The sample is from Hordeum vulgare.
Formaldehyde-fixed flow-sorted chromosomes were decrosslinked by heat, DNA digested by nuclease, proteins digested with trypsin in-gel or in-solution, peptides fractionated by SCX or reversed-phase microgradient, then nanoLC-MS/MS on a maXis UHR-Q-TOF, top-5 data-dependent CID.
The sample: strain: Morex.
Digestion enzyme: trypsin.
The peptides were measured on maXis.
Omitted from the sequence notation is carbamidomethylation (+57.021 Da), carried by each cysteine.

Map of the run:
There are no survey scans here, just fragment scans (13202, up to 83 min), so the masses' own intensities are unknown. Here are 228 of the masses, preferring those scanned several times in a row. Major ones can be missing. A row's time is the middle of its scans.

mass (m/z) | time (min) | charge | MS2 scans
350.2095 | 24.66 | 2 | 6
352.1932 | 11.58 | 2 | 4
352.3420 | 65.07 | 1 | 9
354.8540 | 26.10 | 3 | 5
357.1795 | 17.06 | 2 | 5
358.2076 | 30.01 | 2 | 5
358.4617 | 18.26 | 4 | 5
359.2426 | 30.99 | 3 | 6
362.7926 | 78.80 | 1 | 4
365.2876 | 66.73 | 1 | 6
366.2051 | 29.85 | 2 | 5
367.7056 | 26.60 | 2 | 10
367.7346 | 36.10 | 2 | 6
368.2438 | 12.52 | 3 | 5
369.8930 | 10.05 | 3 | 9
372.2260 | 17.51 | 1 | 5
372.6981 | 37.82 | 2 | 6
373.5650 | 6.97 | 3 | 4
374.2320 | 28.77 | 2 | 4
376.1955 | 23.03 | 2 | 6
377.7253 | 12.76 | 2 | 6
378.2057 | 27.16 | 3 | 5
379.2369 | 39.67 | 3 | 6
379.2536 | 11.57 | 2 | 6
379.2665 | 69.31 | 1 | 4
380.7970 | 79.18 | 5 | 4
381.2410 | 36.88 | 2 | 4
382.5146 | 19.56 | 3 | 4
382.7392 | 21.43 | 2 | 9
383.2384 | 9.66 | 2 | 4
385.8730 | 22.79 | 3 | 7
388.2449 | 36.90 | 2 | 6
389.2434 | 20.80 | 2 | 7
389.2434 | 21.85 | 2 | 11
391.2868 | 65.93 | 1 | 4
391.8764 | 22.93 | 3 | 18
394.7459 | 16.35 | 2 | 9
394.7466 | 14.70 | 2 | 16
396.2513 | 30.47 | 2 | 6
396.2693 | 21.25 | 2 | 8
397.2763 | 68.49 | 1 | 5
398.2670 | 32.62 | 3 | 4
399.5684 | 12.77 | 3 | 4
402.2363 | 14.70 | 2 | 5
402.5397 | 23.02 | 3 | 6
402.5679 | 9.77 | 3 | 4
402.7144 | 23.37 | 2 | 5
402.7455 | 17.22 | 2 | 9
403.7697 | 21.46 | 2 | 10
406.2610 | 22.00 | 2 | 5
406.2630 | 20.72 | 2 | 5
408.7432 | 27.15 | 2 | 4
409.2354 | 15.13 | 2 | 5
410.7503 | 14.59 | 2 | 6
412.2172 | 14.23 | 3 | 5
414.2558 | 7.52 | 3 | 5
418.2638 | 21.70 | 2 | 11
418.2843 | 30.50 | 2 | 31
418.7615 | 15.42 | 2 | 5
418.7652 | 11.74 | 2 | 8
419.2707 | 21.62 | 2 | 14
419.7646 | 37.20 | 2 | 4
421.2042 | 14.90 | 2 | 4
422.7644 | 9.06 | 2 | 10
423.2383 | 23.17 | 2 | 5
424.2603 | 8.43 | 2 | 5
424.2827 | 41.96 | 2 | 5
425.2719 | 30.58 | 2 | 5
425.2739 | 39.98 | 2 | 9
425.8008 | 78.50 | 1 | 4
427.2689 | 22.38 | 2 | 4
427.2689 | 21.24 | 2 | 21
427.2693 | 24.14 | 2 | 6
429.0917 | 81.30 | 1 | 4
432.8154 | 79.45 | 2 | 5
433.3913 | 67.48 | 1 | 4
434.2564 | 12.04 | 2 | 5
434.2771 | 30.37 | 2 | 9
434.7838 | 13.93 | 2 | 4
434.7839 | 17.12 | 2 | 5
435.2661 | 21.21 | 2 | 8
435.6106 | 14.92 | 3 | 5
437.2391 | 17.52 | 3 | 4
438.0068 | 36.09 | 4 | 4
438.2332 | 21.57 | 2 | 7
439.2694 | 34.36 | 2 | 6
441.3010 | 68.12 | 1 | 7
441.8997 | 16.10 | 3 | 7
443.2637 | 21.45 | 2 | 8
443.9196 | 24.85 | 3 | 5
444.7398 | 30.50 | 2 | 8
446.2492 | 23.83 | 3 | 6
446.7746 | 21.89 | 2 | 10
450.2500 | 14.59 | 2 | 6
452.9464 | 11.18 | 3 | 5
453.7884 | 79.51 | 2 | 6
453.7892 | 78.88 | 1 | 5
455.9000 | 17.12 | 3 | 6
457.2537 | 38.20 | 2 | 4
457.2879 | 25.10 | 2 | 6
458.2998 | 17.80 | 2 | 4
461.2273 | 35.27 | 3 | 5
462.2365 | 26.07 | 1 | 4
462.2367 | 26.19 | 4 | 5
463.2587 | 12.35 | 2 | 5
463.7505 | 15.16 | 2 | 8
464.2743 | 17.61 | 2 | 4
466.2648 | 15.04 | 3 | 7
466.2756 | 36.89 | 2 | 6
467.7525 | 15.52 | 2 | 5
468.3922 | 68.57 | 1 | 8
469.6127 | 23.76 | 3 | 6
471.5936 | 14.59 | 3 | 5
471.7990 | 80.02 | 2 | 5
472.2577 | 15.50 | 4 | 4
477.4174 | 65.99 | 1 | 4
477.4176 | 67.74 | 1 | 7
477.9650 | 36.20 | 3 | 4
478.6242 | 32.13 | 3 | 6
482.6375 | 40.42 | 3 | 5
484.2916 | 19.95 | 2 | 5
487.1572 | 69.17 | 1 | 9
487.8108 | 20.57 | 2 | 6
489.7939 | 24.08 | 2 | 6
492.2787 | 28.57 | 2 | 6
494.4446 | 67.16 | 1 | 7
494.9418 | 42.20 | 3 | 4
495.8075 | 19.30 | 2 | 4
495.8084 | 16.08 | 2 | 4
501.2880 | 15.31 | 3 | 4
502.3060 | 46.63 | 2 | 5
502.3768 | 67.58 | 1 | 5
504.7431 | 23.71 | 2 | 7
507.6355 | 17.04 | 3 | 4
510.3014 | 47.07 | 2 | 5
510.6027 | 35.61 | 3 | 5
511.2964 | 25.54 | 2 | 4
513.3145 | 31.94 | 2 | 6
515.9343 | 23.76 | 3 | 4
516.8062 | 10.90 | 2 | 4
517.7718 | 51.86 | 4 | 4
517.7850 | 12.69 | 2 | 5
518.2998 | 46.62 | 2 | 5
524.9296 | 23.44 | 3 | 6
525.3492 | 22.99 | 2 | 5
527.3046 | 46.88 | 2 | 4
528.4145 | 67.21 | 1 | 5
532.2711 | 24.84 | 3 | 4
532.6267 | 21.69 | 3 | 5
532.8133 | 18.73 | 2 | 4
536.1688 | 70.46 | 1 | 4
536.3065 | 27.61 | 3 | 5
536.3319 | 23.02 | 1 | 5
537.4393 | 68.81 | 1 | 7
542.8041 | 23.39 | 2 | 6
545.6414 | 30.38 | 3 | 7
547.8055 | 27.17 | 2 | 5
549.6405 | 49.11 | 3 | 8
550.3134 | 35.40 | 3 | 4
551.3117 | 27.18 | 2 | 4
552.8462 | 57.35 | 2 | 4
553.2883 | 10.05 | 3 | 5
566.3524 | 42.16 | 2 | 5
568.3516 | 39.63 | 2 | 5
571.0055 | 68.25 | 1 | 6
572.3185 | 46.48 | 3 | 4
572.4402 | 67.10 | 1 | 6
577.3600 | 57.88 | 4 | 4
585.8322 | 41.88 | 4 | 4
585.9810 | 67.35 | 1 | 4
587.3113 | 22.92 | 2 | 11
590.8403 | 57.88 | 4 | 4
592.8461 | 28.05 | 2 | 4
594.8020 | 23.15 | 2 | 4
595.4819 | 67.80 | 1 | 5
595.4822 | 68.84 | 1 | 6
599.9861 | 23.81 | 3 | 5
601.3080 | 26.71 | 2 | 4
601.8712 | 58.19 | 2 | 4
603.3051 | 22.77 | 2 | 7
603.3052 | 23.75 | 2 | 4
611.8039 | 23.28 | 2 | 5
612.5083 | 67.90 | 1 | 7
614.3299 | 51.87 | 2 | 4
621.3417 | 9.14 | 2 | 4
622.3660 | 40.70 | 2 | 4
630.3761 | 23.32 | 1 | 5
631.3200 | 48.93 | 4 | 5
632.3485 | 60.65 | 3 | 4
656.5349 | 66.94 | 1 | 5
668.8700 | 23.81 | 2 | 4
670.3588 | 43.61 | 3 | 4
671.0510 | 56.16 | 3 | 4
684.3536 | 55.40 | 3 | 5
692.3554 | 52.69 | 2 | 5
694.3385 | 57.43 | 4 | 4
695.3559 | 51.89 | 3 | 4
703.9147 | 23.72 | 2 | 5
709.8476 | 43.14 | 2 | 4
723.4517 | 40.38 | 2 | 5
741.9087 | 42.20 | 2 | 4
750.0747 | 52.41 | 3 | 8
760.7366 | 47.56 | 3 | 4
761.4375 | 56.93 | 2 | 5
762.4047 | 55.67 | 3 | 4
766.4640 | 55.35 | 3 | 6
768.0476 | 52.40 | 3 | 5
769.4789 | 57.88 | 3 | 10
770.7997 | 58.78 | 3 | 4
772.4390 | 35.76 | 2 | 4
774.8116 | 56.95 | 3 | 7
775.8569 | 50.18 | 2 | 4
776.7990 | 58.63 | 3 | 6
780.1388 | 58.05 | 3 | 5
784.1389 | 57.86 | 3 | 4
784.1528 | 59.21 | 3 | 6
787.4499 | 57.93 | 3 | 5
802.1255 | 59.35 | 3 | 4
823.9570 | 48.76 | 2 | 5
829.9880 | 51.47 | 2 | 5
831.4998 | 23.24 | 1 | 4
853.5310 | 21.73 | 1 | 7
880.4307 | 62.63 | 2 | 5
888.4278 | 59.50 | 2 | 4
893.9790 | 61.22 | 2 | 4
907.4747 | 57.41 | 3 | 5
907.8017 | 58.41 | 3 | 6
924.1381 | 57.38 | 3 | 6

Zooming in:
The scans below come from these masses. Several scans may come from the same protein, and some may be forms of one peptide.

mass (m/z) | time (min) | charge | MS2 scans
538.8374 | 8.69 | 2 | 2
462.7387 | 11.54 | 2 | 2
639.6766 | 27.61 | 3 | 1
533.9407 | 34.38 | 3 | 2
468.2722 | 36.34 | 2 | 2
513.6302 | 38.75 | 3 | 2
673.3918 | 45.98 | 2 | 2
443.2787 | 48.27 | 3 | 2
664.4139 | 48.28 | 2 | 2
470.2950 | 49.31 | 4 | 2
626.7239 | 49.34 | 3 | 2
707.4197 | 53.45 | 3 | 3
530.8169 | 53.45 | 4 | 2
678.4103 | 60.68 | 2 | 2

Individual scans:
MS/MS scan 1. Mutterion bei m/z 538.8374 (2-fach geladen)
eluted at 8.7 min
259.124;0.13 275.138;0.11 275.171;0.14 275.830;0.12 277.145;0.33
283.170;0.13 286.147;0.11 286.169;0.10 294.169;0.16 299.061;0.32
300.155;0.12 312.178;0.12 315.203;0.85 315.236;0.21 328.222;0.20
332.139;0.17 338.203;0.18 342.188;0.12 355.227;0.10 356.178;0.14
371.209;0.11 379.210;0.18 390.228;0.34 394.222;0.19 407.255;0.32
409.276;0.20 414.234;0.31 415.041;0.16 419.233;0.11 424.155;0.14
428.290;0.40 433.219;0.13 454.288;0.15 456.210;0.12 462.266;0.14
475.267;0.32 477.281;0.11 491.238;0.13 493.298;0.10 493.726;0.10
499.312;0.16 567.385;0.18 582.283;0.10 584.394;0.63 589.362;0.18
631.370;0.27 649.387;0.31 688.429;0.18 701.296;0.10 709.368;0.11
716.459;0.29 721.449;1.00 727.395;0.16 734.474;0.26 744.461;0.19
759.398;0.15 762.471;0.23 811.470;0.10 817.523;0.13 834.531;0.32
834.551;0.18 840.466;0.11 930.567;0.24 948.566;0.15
Assignments: 315.203 is y3 +PAK; 428.290 is y4 +I; 584.394 is y5 +R; 721.449 is y6 +H; 834.531 is y7 +L; 649.387 is b5; 762.471 is b6 +I; 930.567 is b8 +PA; 817.523 is y7-17; 338.203 is b3-18; 475.267 is b4-18; 631.370 is b5-18; 744.461 is b6-18; 328.222 is a3; 734.474 is a6; 407.255 is int. LHR
Top hit: ELLHRIPAK (near certain, 99%)
Protein: V-type proton ATPase subunit B 1 (Q40078)

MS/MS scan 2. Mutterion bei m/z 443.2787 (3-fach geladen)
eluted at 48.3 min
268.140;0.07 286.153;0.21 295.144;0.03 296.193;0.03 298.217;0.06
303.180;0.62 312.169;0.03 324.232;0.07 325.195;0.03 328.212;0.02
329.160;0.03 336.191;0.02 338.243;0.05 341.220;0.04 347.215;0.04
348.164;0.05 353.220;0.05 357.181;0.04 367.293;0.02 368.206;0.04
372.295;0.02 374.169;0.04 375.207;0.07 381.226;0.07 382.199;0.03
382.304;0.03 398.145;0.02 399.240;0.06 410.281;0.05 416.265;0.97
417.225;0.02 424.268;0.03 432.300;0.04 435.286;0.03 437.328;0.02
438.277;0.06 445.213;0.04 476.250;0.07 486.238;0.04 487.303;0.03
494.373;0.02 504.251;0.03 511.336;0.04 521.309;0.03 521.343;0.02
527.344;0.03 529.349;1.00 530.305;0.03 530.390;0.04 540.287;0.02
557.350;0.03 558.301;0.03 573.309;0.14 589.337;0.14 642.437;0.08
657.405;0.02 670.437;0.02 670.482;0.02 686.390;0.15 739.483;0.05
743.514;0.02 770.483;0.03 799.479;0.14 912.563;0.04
Assignments: 303.180 is y3 +AGR; 416.265 is y4 +L; 529.349 is y5 +L; 642.437 is y6 +I; 739.483 is y7 +P; 589.337 is b5; 686.390 is b6 +P; 799.479 is b7 +I; 912.563 is b8 +L; 286.153 is y3-17; 399.240 is y4-17; 296.193 is b3-17; 298.217 is int. LLA; 324.232 is int. PIL; 445.213 is int. AFEP; 476.250 is int. KAFE
Top hit: LKAFEPILLAGR (very likely, 90%)
Protein: 40S ribosomal protein S16 (F2CQC7)

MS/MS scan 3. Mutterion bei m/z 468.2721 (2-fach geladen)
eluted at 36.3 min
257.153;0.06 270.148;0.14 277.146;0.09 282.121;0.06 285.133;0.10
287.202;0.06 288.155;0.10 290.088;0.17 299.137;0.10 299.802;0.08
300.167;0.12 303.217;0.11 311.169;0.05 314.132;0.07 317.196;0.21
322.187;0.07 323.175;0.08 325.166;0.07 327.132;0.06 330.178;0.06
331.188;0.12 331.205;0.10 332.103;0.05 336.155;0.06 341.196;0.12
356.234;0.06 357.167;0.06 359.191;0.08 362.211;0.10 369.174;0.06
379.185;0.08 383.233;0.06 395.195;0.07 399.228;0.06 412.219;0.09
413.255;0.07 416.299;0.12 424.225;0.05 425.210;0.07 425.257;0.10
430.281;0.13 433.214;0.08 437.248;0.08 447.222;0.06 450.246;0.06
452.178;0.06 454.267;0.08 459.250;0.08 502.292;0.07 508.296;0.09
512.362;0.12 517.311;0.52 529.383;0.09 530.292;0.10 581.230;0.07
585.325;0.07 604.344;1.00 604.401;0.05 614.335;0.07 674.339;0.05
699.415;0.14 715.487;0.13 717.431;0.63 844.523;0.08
Assignments: 317.196 is y3 +AAR; 430.281 is y4 +L; 517.311 is y5 +S; 604.344 is y6 +S; 717.431 is y7 +L; 300.167 is y3-17; 413.255 is y4-17; 699.415 is y7-18; 270.148 is int. LSS-18; 288.155 is int. LSS
Top hit: AFLSSLAAR (near certain, 99%)
Protein: Predicted protein (F2D2R2)

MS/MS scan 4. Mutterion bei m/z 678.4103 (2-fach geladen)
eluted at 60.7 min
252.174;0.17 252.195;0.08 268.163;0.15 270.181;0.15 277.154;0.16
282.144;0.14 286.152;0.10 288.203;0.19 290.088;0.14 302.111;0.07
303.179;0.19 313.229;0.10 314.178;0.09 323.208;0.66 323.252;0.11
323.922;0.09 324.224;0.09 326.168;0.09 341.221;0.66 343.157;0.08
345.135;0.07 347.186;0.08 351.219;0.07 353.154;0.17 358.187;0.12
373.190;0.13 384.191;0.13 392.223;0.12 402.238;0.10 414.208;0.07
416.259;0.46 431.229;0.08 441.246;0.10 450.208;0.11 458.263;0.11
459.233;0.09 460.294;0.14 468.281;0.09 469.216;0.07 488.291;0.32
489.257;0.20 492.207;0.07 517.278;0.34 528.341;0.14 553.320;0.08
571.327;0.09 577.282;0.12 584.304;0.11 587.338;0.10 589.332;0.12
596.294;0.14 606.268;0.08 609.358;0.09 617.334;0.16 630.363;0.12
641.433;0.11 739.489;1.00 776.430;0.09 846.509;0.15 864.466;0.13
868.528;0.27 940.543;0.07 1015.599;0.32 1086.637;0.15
Relative to scan 2, this peptide measures about 27.99 Da heavier. The peaks in common include scan 2's y3, y4 and y7. Shifted by that mass: that scan's b5 to 617.334, b8 to 940.543.
Assignments: 303.179 is y3 +AGR; 416.259 is y4 +L; 739.489 is y7 +PIL; 868.528 is y8 +E; 1015.599 is y9 +F; 1086.637 is y10 +A; 270.181 is b2 +[+27.9949]-LK; 341.221 is b3 +A; 488.291 is b4 +F; 617.334 is b5 +E; 940.543 is b8 +PIL; 286.152 is y3-17; 252.174 is b2-18; 323.208 is b3-18; 313.229 is a3; 460.294 is a4
Top hit: [+27.9949]-LKAFEPILLAGR (very likely, 85%)
Protein: 40S ribosomal protein S16 (F2CQC7)

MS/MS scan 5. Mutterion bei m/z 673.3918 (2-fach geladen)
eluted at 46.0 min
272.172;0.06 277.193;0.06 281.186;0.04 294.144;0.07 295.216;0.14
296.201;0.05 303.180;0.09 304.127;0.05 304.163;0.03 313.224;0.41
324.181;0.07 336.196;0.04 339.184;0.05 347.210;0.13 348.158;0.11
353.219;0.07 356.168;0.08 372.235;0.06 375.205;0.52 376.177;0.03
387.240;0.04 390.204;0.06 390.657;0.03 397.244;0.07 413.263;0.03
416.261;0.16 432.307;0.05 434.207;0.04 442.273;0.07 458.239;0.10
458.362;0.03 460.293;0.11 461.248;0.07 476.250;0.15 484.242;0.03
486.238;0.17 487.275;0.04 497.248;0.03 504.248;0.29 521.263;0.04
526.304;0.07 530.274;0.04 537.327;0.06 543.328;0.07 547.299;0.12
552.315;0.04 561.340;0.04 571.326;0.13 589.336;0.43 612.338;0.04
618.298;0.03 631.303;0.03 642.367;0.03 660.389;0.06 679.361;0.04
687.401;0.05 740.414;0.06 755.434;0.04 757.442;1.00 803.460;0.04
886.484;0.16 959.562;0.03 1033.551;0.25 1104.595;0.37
Assignments: 303.180 is y3 +AGR; 416.261 is y4 +L; 547.299 is y5 +M; 660.389 is y6 +I; 757.442 is y7 +P; 886.484 is y8 +E; 1033.551 is y9 +F; 1104.595 is y10 +A; 313.224 is b3 +LKA; 460.293 is b4 +F; 589.336 is b5 +E; 530.274 is y5-17; 740.414 is y7-17; 295.216 is b3-18; 296.201 is b3-17; 571.326 is b5-18; 561.340 is a5; 347.210 is int. KAF; 348.158 is int. AFE; 476.250 is int. KAFE; 526.304 is int. PIMLA
Top hit: LKAFEPIMLAGR (near certain, 99%)
Protein: a variant or close relative of 40S ribosomal protein S16 (F2CQC7)

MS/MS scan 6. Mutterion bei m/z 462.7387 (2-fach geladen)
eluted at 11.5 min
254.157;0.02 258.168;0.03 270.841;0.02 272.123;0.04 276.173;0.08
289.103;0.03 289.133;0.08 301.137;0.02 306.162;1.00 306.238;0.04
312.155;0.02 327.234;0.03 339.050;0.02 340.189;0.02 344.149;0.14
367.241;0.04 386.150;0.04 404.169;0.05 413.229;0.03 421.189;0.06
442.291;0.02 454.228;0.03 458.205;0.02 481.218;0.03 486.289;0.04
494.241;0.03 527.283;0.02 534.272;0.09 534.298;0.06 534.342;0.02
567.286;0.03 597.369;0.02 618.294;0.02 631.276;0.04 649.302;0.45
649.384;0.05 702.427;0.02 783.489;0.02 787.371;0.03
Assignments: 306.162 is y2 +MR; 421.189 is y3 +D; 534.272 is y4 +I; 649.302 is y5 +D; 276.173 is b2 +FK; 289.133 is y2-17; 454.228 is parent-17(2+); 344.149 is int. DID
Top hit: FKDIDMR (near certain, 98%)
Protein: 40S ribosomal protein S16 (F2CQC7)

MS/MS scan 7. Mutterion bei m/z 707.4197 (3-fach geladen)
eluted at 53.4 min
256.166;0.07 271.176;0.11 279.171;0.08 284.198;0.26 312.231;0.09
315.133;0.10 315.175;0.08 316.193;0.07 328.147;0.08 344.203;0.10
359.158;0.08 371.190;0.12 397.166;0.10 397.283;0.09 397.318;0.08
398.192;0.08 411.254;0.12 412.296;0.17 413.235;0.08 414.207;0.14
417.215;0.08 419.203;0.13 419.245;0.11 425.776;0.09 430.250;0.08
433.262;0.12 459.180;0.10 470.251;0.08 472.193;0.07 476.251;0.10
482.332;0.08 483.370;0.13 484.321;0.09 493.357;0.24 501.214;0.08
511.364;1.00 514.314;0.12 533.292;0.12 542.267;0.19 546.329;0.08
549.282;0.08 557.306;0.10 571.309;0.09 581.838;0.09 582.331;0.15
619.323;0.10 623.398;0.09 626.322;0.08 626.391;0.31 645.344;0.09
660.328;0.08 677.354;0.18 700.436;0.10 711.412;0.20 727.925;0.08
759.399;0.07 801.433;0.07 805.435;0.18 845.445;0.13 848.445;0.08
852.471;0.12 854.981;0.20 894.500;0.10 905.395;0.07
Assignments: 419.245 is y3 +MLR; 645.344 is y5 +PE; 801.433 is y6 +R; 514.314 is y8(2+) +LI; 805.435 is y14(2+); 854.981 is y15(2+) +V; 284.198 is b3 +GLI; 412.296 is b4 +K; 511.364 is b5 +V; 626.391 is b6 +N[+0.9840]; 271.176 is y2-17; 493.357 is b5-18; 483.370 is a5
Top hit: GLIKVN[+0.9840]GAPIELIRPEMLR (likely, 80%)
Protein: 40S ribosomal protein S16 (F2CQC7), if the peptide is right

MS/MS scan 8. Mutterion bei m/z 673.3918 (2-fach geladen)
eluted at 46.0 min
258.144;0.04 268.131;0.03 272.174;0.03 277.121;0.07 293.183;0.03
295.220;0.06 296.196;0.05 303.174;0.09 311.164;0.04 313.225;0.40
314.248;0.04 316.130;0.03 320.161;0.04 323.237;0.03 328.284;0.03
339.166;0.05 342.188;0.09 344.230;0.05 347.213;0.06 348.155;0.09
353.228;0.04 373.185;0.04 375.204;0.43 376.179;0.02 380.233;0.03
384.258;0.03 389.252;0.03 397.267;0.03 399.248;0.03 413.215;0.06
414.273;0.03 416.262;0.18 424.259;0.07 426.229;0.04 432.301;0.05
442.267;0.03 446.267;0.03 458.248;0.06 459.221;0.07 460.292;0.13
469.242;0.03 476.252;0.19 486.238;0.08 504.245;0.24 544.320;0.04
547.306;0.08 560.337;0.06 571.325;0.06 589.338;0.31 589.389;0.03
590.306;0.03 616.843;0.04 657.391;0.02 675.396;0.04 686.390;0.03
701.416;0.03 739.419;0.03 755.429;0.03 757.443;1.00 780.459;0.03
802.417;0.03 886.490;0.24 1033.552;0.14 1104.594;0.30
The same precursor as scan 5 and at about the same time. Recurring here: that scan's b5, y3, y4, y5, y7, y8, y9 and y10.
Assignments: 303.174 is y3 +AGR; 416.262 is y4 +L; 547.306 is y5 +M; 757.443 is y7 +PI; 886.490 is y8 +E; 1033.552 is y9 +F; 1104.594 is y10 +A; 616.843 is y11(2+) +K; 313.225 is b3 +LKA; 460.292 is b4 +F; 589.338 is b5 +E; 686.390 is b6 +P; 296.196 is b3-17; 571.325 is b5-18; 432.301 is a4; 277.121 is int. FE; 342.188 is int. PIM; 348.155 is int. AFE; 476.252 is int. KAFE
Top hit: LKAFEPIMLAGR (near certain, 99%)
Protein: a variant or close relative of 40S ribosomal protein S16 (F2CQC7)

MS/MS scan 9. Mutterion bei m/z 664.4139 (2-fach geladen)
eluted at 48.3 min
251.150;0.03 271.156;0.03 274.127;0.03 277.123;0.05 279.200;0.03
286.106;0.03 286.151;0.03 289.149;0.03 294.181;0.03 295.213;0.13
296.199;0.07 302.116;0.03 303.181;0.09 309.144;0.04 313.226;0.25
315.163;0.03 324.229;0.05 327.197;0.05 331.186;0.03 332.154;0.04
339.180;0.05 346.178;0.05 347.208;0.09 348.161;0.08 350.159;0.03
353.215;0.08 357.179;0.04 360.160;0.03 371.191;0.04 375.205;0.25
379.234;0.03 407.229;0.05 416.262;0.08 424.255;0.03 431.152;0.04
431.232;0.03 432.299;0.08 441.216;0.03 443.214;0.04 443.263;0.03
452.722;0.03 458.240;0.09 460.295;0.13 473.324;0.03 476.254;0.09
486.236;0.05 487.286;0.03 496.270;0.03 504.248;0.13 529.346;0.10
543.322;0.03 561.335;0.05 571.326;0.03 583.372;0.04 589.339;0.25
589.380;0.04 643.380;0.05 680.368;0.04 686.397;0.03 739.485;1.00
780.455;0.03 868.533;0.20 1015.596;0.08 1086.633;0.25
The same neutral mass as scan 2, in a different charge state and at about the same time. Shared peaks include that scan's b5, b6, y3, y4, y5 and y7.
Assignments: 303.181 is y3 +AGR; 416.262 is y4 +L; 529.346 is y5 +L; 739.485 is y7 +PI; 868.533 is y8 +E; 1015.596 is y9 +F; 1086.633 is y10 +A; 313.226 is b3 +LKA; 460.295 is b4 +F; 589.339 is b5 +E; 686.397 is b6 +P; 286.151 is y3-17; 295.213 is b3-18; 296.199 is b3-17; 443.263 is b4-17; 571.326 is b5-18; 432.299 is a4; 324.229 is int. PIL; 347.208 is int. KAF; 476.254 is int. KAFE
Top hit: LKAFEPILLAGR (near certain, 99%)
Protein: 40S ribosomal protein S16 (F2CQC7)

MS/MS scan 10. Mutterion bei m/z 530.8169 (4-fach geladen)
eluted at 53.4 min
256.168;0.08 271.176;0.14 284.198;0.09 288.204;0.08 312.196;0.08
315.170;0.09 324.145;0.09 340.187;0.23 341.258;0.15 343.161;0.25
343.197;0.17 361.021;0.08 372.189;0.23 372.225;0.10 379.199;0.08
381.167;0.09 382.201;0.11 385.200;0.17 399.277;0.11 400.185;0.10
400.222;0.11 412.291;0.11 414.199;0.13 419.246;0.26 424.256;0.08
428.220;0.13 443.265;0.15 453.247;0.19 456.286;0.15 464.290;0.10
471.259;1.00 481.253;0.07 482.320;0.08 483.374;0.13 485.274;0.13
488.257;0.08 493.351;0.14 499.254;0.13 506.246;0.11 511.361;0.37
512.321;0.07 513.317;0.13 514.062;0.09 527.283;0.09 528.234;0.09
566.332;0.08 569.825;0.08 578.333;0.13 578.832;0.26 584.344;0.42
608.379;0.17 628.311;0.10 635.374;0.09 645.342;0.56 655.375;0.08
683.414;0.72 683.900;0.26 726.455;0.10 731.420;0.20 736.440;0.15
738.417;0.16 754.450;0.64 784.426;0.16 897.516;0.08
Assignments: 288.204 is y2 +LR; 419.246 is y3 +M; 645.342 is y5 +PE; 578.832 is y9(2+); 635.374 is y10(2+) +I; 683.900 is y11(2+) +P; 284.198 is b3 +GLI; 412.291 is b4 +K; 511.361 is b5 +V; 683.414 is b7 +N[+0.9840]G; 754.450 is b8 +A; 271.176 is y2-17; 628.311 is y5-17; 569.825 is y9-18(2+); 493.351 is b5-18; 608.379 is b6-18; 736.440 is b8-18; 726.455 is a8; 340.187 is int. PIE; 341.258 is int. IKV; 343.161 is int. VN[+0.9840]GA; 343.197 is int. KVN[+0.9840]; 400.222 is int. KVN[+0.9840]G; 456.286 is int. IKVN[+0.9840]; 512.321 is int. ELIR
Top hit: GLIKVN[+0.9840]GAPIELIRPEMLR (very likely, 95%)
Protein: 40S ribosomal protein S16 (F2CQC7)

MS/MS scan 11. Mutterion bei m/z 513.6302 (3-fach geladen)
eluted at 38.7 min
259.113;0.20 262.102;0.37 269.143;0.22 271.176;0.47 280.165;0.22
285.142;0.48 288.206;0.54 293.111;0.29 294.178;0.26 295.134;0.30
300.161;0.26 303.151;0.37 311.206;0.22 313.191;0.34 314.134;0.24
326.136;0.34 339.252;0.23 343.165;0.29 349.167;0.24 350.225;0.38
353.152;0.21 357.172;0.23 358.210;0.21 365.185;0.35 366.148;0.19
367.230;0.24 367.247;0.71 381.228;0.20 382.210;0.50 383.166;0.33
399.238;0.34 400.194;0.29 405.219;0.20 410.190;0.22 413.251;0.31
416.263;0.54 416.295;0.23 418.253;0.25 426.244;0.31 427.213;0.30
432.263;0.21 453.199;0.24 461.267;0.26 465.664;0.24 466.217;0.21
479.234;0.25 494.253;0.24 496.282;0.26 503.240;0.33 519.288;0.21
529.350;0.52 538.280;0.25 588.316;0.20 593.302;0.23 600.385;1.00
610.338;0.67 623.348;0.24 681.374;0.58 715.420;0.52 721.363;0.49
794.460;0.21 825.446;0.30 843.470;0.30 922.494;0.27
Assignments: 288.206 is y2 +LR; 416.263 is y3 +Q; 529.350 is y4 +L; 600.385 is y5 +A; 715.420 is y6 +D; 358.210 is y6(2+); 843.470 is y7 +Q; 427.213 is b4; 271.176 is y2-17; 399.238 is y3-17; 825.446 is y7-18; 313.191 is int. ALQ; 367.247 is int. PLR; 400.194 is int. RQD; 610.338 is int. PLRQD; 681.374 is int. PLRQDA
Top hit: SLEPLRQDALQLR (near certain, 99%)
Protein: Predicted protein (LOC123445681, F2CZN4)

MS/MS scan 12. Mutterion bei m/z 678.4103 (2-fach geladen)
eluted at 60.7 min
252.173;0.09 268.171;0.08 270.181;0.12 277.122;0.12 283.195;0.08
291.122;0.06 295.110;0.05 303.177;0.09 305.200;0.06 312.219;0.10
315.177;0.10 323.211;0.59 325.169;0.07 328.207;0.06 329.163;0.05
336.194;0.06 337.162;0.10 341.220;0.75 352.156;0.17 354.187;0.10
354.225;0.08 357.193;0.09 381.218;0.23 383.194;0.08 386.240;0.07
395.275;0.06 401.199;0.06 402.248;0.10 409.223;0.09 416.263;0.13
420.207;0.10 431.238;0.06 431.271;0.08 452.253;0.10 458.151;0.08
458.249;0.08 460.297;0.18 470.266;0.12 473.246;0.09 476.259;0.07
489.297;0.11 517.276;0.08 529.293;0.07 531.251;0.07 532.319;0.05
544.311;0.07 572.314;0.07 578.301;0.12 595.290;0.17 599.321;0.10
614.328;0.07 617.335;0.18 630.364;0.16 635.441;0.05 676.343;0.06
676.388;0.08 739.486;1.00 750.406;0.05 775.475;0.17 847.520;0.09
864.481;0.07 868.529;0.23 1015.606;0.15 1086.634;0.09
Same precursor as scan 4 and at about the same time. Shared peaks include that scan's b3, b5, y3, y4, y7, y8, y9 and y10.
Assignments: 303.177 is y3 +AGR; 416.263 is y4 +L; 739.486 is y7 +PIL; 868.529 is y8 +E; 1015.606 is y9 +F; 1086.634 is y10 +A; 270.181 is b2 +[+27.9949]-LK; 341.220 is b3 +A; 617.335 is b5 +FE; 252.173 is b2-18; 323.211 is b3-18; 599.321 is b5-18; 277.122 is int. FE
Top hit: [+27.9949]-LKAFEPILLAGR (very likely, 85%)
Protein: 40S ribosomal protein S16 (F2CQC7)

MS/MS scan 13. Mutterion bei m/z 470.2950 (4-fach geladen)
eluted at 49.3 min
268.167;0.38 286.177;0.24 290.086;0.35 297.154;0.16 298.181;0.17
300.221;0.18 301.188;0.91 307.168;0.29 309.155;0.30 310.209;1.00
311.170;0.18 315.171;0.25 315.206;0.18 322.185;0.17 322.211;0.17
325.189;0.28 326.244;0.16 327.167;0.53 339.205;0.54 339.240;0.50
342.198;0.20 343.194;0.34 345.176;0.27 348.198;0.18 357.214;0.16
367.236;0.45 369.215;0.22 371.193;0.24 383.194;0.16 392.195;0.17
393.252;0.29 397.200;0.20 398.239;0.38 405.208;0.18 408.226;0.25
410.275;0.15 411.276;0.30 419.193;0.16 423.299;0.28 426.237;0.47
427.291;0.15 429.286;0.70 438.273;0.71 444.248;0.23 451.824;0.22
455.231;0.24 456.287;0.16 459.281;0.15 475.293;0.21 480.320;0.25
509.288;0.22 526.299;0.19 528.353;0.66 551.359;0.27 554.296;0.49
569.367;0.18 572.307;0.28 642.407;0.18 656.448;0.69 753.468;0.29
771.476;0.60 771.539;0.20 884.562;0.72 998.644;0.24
Assignments: 301.188 is y3 +GPK; 429.286 is y4 +K; 528.353 is y5 +V; 656.448 is y6 +K; 771.476 is y7 +D; 884.562 is y8 +L; 345.176 is b4; 444.248 is b5 +V; 572.307 is b7 +AG; 411.276 is y4-18; 753.468 is y7-18; 327.167 is b4-18; 426.237 is b5-18; 554.296 is b7-18; 268.167 is int. GPL; 315.171 is int. SGVA; 325.189 is int. VAGP; 326.244 is int. LVI; 339.205 is int. AGPL; 357.214 is int. LDK; 367.236 is int. GPLV; 423.299 is int. PLVI; 456.287 is int. LDKV
Top hit: TVSGVAGPLVILDKVKGPK (near certain, 99%)
Protein: V-type proton ATPase subunit B 1 (Q40078)

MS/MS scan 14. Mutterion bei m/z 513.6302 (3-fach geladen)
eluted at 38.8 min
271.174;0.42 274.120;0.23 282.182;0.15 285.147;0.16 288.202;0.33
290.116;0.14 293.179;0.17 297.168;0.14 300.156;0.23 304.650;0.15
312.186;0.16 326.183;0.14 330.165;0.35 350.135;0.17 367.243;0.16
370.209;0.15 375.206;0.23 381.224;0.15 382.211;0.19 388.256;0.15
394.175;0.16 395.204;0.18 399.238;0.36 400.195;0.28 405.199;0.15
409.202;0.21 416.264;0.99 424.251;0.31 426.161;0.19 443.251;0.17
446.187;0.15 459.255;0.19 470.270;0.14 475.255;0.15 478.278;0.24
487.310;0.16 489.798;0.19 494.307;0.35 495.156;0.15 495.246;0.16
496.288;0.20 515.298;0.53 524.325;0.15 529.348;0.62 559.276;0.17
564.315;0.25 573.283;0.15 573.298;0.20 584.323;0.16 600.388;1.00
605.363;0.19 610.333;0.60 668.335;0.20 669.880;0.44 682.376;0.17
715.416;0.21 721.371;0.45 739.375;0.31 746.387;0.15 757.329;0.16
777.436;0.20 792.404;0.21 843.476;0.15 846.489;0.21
Same precursor as scan 11 and at about the same time. Shared peaks include scan 11's y2, y3, y4, y5, y6 and y7.
Assignments: 288.202 is y2 +LR; 416.264 is y3 +Q; 529.348 is y4 +L; 600.388 is y5 +A; 715.416 is y6 +D; 843.476 is y7 +Q; 605.363 is y10(2+) +PLR; 669.880 is y11(2+) +E; 330.165 is b3 +SLE; 271.174 is y2-17; 399.238 is y3-17; 300.156 is int. DAL; 400.195 is int. RQD; 496.288 is int. EPLR; 610.333 is int. PLRQD
Top hit: SLEPLRQDALQLR (near certain, 99%)
Protein: Predicted protein (LOC123445681, F2CZN4)

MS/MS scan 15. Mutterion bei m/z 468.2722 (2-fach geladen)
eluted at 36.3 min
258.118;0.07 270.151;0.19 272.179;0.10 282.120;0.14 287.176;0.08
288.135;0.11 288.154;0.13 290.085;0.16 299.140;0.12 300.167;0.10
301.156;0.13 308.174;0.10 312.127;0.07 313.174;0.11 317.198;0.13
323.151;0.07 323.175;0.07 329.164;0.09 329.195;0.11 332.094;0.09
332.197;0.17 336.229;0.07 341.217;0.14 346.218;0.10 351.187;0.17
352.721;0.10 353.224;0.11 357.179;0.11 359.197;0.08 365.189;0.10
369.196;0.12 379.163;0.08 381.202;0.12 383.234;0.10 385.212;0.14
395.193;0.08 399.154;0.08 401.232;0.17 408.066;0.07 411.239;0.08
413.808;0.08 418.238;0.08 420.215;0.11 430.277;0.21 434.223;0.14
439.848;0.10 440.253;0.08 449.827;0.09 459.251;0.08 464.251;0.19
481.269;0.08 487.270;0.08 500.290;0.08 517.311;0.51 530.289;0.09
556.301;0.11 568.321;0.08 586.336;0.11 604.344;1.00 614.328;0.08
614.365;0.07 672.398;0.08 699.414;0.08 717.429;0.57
Same precursor as scan 3 and at about the same time. Recurring here: that scan's y3, y4, y5, y6 and y7.
Assignments: 317.198 is y3 +AAR; 430.277 is y4 +L; 517.311 is y5 +S; 604.344 is y6 +S; 717.429 is y7 +L; 332.197 is b3 +AFL; 300.167 is y3-17; 500.290 is y5-17; 586.336 is y6-18; 699.414 is y7-18; 288.154 is int. LSS
Top hit: AFLSSLAAR (near certain, 99%)
Protein: Predicted protein (F2D2R2)

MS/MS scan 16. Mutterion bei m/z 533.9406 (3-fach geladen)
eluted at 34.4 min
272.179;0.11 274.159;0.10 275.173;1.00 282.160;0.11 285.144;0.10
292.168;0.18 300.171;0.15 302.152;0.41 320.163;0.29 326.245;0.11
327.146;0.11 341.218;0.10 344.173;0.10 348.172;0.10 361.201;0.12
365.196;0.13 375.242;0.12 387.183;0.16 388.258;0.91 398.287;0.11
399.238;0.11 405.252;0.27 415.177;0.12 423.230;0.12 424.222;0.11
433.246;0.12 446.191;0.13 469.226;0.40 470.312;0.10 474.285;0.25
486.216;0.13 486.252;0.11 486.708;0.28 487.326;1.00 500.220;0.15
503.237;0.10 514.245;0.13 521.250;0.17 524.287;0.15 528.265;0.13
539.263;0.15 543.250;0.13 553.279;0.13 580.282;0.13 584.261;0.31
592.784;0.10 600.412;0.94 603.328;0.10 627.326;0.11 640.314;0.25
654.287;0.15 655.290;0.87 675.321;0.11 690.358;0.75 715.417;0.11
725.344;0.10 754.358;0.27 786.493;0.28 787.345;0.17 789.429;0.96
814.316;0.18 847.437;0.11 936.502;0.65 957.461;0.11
Assignments: 275.173 is y3 +AGK; 388.258 is y4 +I; 487.326 is y5 +V; 600.412 is y6 +L; 786.493 is y7 +W; 539.263 is b5; 654.287 is b6 +D; 814.316 is b7 +C; 580.282 is y10-17(2+); 521.250 is b5-18; 528.265 is parent-17(3+); 326.245 is int. LVI; 341.218 is int. VIAG; 399.238 is int. WLV; 446.191 is int. SKDD
Top hit: HASKDDCWLVIAGK (near certain, 99%)
Protein: Predicted protein (F2CW94)

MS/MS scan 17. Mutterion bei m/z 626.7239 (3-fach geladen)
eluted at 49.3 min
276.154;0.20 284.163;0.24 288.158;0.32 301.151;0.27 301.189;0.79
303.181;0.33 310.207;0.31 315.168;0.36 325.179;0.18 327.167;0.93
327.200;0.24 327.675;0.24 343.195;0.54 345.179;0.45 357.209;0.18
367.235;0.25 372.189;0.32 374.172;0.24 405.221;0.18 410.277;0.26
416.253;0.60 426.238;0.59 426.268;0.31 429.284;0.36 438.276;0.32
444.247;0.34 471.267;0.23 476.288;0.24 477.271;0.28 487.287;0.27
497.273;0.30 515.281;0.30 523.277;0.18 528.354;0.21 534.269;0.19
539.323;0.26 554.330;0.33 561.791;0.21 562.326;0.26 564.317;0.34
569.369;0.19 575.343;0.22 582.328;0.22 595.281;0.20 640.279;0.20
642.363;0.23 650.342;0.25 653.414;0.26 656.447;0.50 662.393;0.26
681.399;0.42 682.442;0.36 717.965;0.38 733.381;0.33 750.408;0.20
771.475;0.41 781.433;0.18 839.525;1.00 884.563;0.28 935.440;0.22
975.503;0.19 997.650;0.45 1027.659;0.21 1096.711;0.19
The same neutral mass as scan 13, at another charge and at about the same time. The peaks in common include that scan's b4, b5, y3, y4, y5, y6, y7 and y8.
Assignments: 301.189 is y3 +GPK; 429.284 is y4 +K; 528.354 is y5 +V; 656.447 is y6 +K; 771.475 is y7 +D; 884.563 is y8 +L; 997.650 is y9 +I; 1096.711 is y10 +V; 682.442 is y13(2+) +GPL; 717.965 is y14(2+) +A; 839.525 is y17(2+) +SGV; 288.158 is b3 +TVS; 345.179 is b4 +G; 444.247 is b5 +V; 515.281 is b6 +A; 284.163 is y3-17; 327.167 is b4-18; 426.238 is b5-18; 497.273 is b6-18; 416.253 is a5; 315.168 is int. SGVA; 367.235 is int. GPLV
Top hit: TVSGVAGPLVILDKVKGPK (near certain, 99%)
Protein: V-type proton ATPase subunit B 1 (Q40078)

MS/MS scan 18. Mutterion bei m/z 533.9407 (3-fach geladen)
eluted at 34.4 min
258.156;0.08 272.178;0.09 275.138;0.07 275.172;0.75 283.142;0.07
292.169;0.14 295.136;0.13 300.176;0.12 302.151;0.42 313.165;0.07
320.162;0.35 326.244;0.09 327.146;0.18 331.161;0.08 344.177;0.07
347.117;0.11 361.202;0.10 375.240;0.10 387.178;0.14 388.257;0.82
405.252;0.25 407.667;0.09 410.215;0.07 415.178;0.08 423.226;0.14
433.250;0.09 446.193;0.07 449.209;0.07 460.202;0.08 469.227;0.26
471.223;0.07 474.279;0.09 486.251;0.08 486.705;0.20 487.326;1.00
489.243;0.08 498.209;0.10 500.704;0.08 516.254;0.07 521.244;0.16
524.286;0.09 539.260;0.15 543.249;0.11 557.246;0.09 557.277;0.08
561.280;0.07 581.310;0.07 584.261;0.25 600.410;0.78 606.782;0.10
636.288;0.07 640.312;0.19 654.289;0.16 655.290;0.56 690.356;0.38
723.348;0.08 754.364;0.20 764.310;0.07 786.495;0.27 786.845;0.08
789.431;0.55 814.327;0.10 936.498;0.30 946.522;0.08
Same precursor as scan 16 and at about the same time. The peaks in common include scan 16's b5, b6, b7, y3, y4, y5, y6 and y7.
Assignments: 275.172 is y3 +AGK; 388.257 is y4 +I; 487.326 is y5 +V; 600.410 is y6 +L; 786.495 is y7 +W; 946.522 is y8 +C; 539.260 is b5; 654.289 is b6 +D; 814.327 is b7 +C; 407.667 is b7(2+); 500.704 is b8(2+) +W; 557.246 is b9(2+) +L; 606.782 is b10(2+) +V; 521.244 is b5-18; 326.244 is int. LVI; 331.161 is int. SKD; 446.193 is int. SKDD; 460.202 is int. CWL
Top hit: HASKDDCWLVIAGK (near certain, 99%)
Protein: Predicted protein (F2CW94)

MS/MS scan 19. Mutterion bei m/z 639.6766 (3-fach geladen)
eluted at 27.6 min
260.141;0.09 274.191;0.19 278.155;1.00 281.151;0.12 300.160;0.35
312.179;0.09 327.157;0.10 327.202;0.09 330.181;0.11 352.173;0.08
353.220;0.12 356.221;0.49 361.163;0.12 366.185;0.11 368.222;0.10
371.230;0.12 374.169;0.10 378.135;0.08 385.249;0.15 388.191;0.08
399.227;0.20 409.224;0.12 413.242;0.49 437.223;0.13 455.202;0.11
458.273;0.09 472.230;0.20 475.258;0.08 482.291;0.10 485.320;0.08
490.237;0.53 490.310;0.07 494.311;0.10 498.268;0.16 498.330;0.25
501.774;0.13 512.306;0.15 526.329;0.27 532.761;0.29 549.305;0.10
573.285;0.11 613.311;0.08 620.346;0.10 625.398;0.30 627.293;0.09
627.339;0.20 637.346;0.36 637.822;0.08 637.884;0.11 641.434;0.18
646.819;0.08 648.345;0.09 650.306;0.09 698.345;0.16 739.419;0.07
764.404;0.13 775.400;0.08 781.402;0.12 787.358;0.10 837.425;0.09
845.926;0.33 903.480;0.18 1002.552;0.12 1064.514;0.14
Assignments: 278.155 is y2 +MK; 490.237 is y4 +PD; 627.293 is y5 +H; 1064.514 is y9; 532.761 is y9(2+); 646.819 is y11(2+) +LD; 781.402 is y14(2+) +GLV; 845.926 is y15(2+) +E; 356.221 is b3 +LIE; 413.242 is b4 +G; 526.329 is b5 +L; 625.398 is b6 +V; 472.230 is y4-18; 385.249 is a4; 498.330 is a5; 300.160 is int. IEG; 399.227 is int. EGLV
Top hit: LIEGLVLDHGSRHPDMK (near certain, 99%)
Protein: T-complex protein 1 subunit zeta (LOC123406375, A0A8I6YZB3)

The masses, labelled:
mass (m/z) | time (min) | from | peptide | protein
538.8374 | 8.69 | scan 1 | ELLHRIPAK | V-type proton ATPase subunit B 1 (Q40078)
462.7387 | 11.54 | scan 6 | FKDIDMR | 40S ribosomal protein S16 (F2CQC7)
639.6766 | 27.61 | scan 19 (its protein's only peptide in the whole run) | LIEGLVLDHGSRHPDMK | T-complex protein 1 subunit zeta (A0A8I6YZB3) (rests on one peptide)
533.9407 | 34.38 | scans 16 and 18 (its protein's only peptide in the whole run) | HASKDDCWLVIAGK | Predicted protein (F2CW94) (rests on one peptide)
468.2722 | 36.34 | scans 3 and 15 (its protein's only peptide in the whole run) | AFLSSLAAR | Predicted protein (F2D2R2) (rests on one peptide)
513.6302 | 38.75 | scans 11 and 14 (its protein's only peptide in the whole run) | SLEPLRQDALQLR | Predicted protein (F2CZN4) (rests on one peptide)
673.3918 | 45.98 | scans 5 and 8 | LKAFEPIMLAGR | a variant or close relative of 40S ribosomal protein S16 (F2CQC7)
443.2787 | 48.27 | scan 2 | LKAFEPILLAGR | 40S ribosomal protein S16 (F2CQC7)
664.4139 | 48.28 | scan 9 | LKAFEPILLAGR | 40S ribosomal protein S16 (F2CQC7)
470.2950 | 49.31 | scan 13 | TVSGVAGPLVILDKVKGPK | V-type proton ATPase subunit B 1 (Q40078)
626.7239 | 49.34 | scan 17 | TVSGVAGPLVILDKVKGPK | V-type proton ATPase subunit B 1 (Q40078)
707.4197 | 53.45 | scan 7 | GLIKVN[+0.9840]GAPIELIRPEMLR (uncertain) | 40S ribosomal protein S16 (F2CQC7), if the peptide is right
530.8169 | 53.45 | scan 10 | GLIKVN[+0.9840]GAPIELIRPEMLR | 40S ribosomal protein S16 (F2CQC7)
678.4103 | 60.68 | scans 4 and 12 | [+27.9949]-LKAFEPILLAGR | 40S ribosomal protein S16 (F2CQC7)

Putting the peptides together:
- Scans 1, 13 and 17: 2 peptides of V-type proton ATPase subunit B 1 (Q40078). These scans cover residues 23-41 and 468-476 of its 488 residues.
- Scans 2, 4, 5, 6, 8, 9, 10 and 12: 4 peptides of 40S ribosomal protein S16 (F2CQC7) or of its close relatives. Scan 7 may belong here too.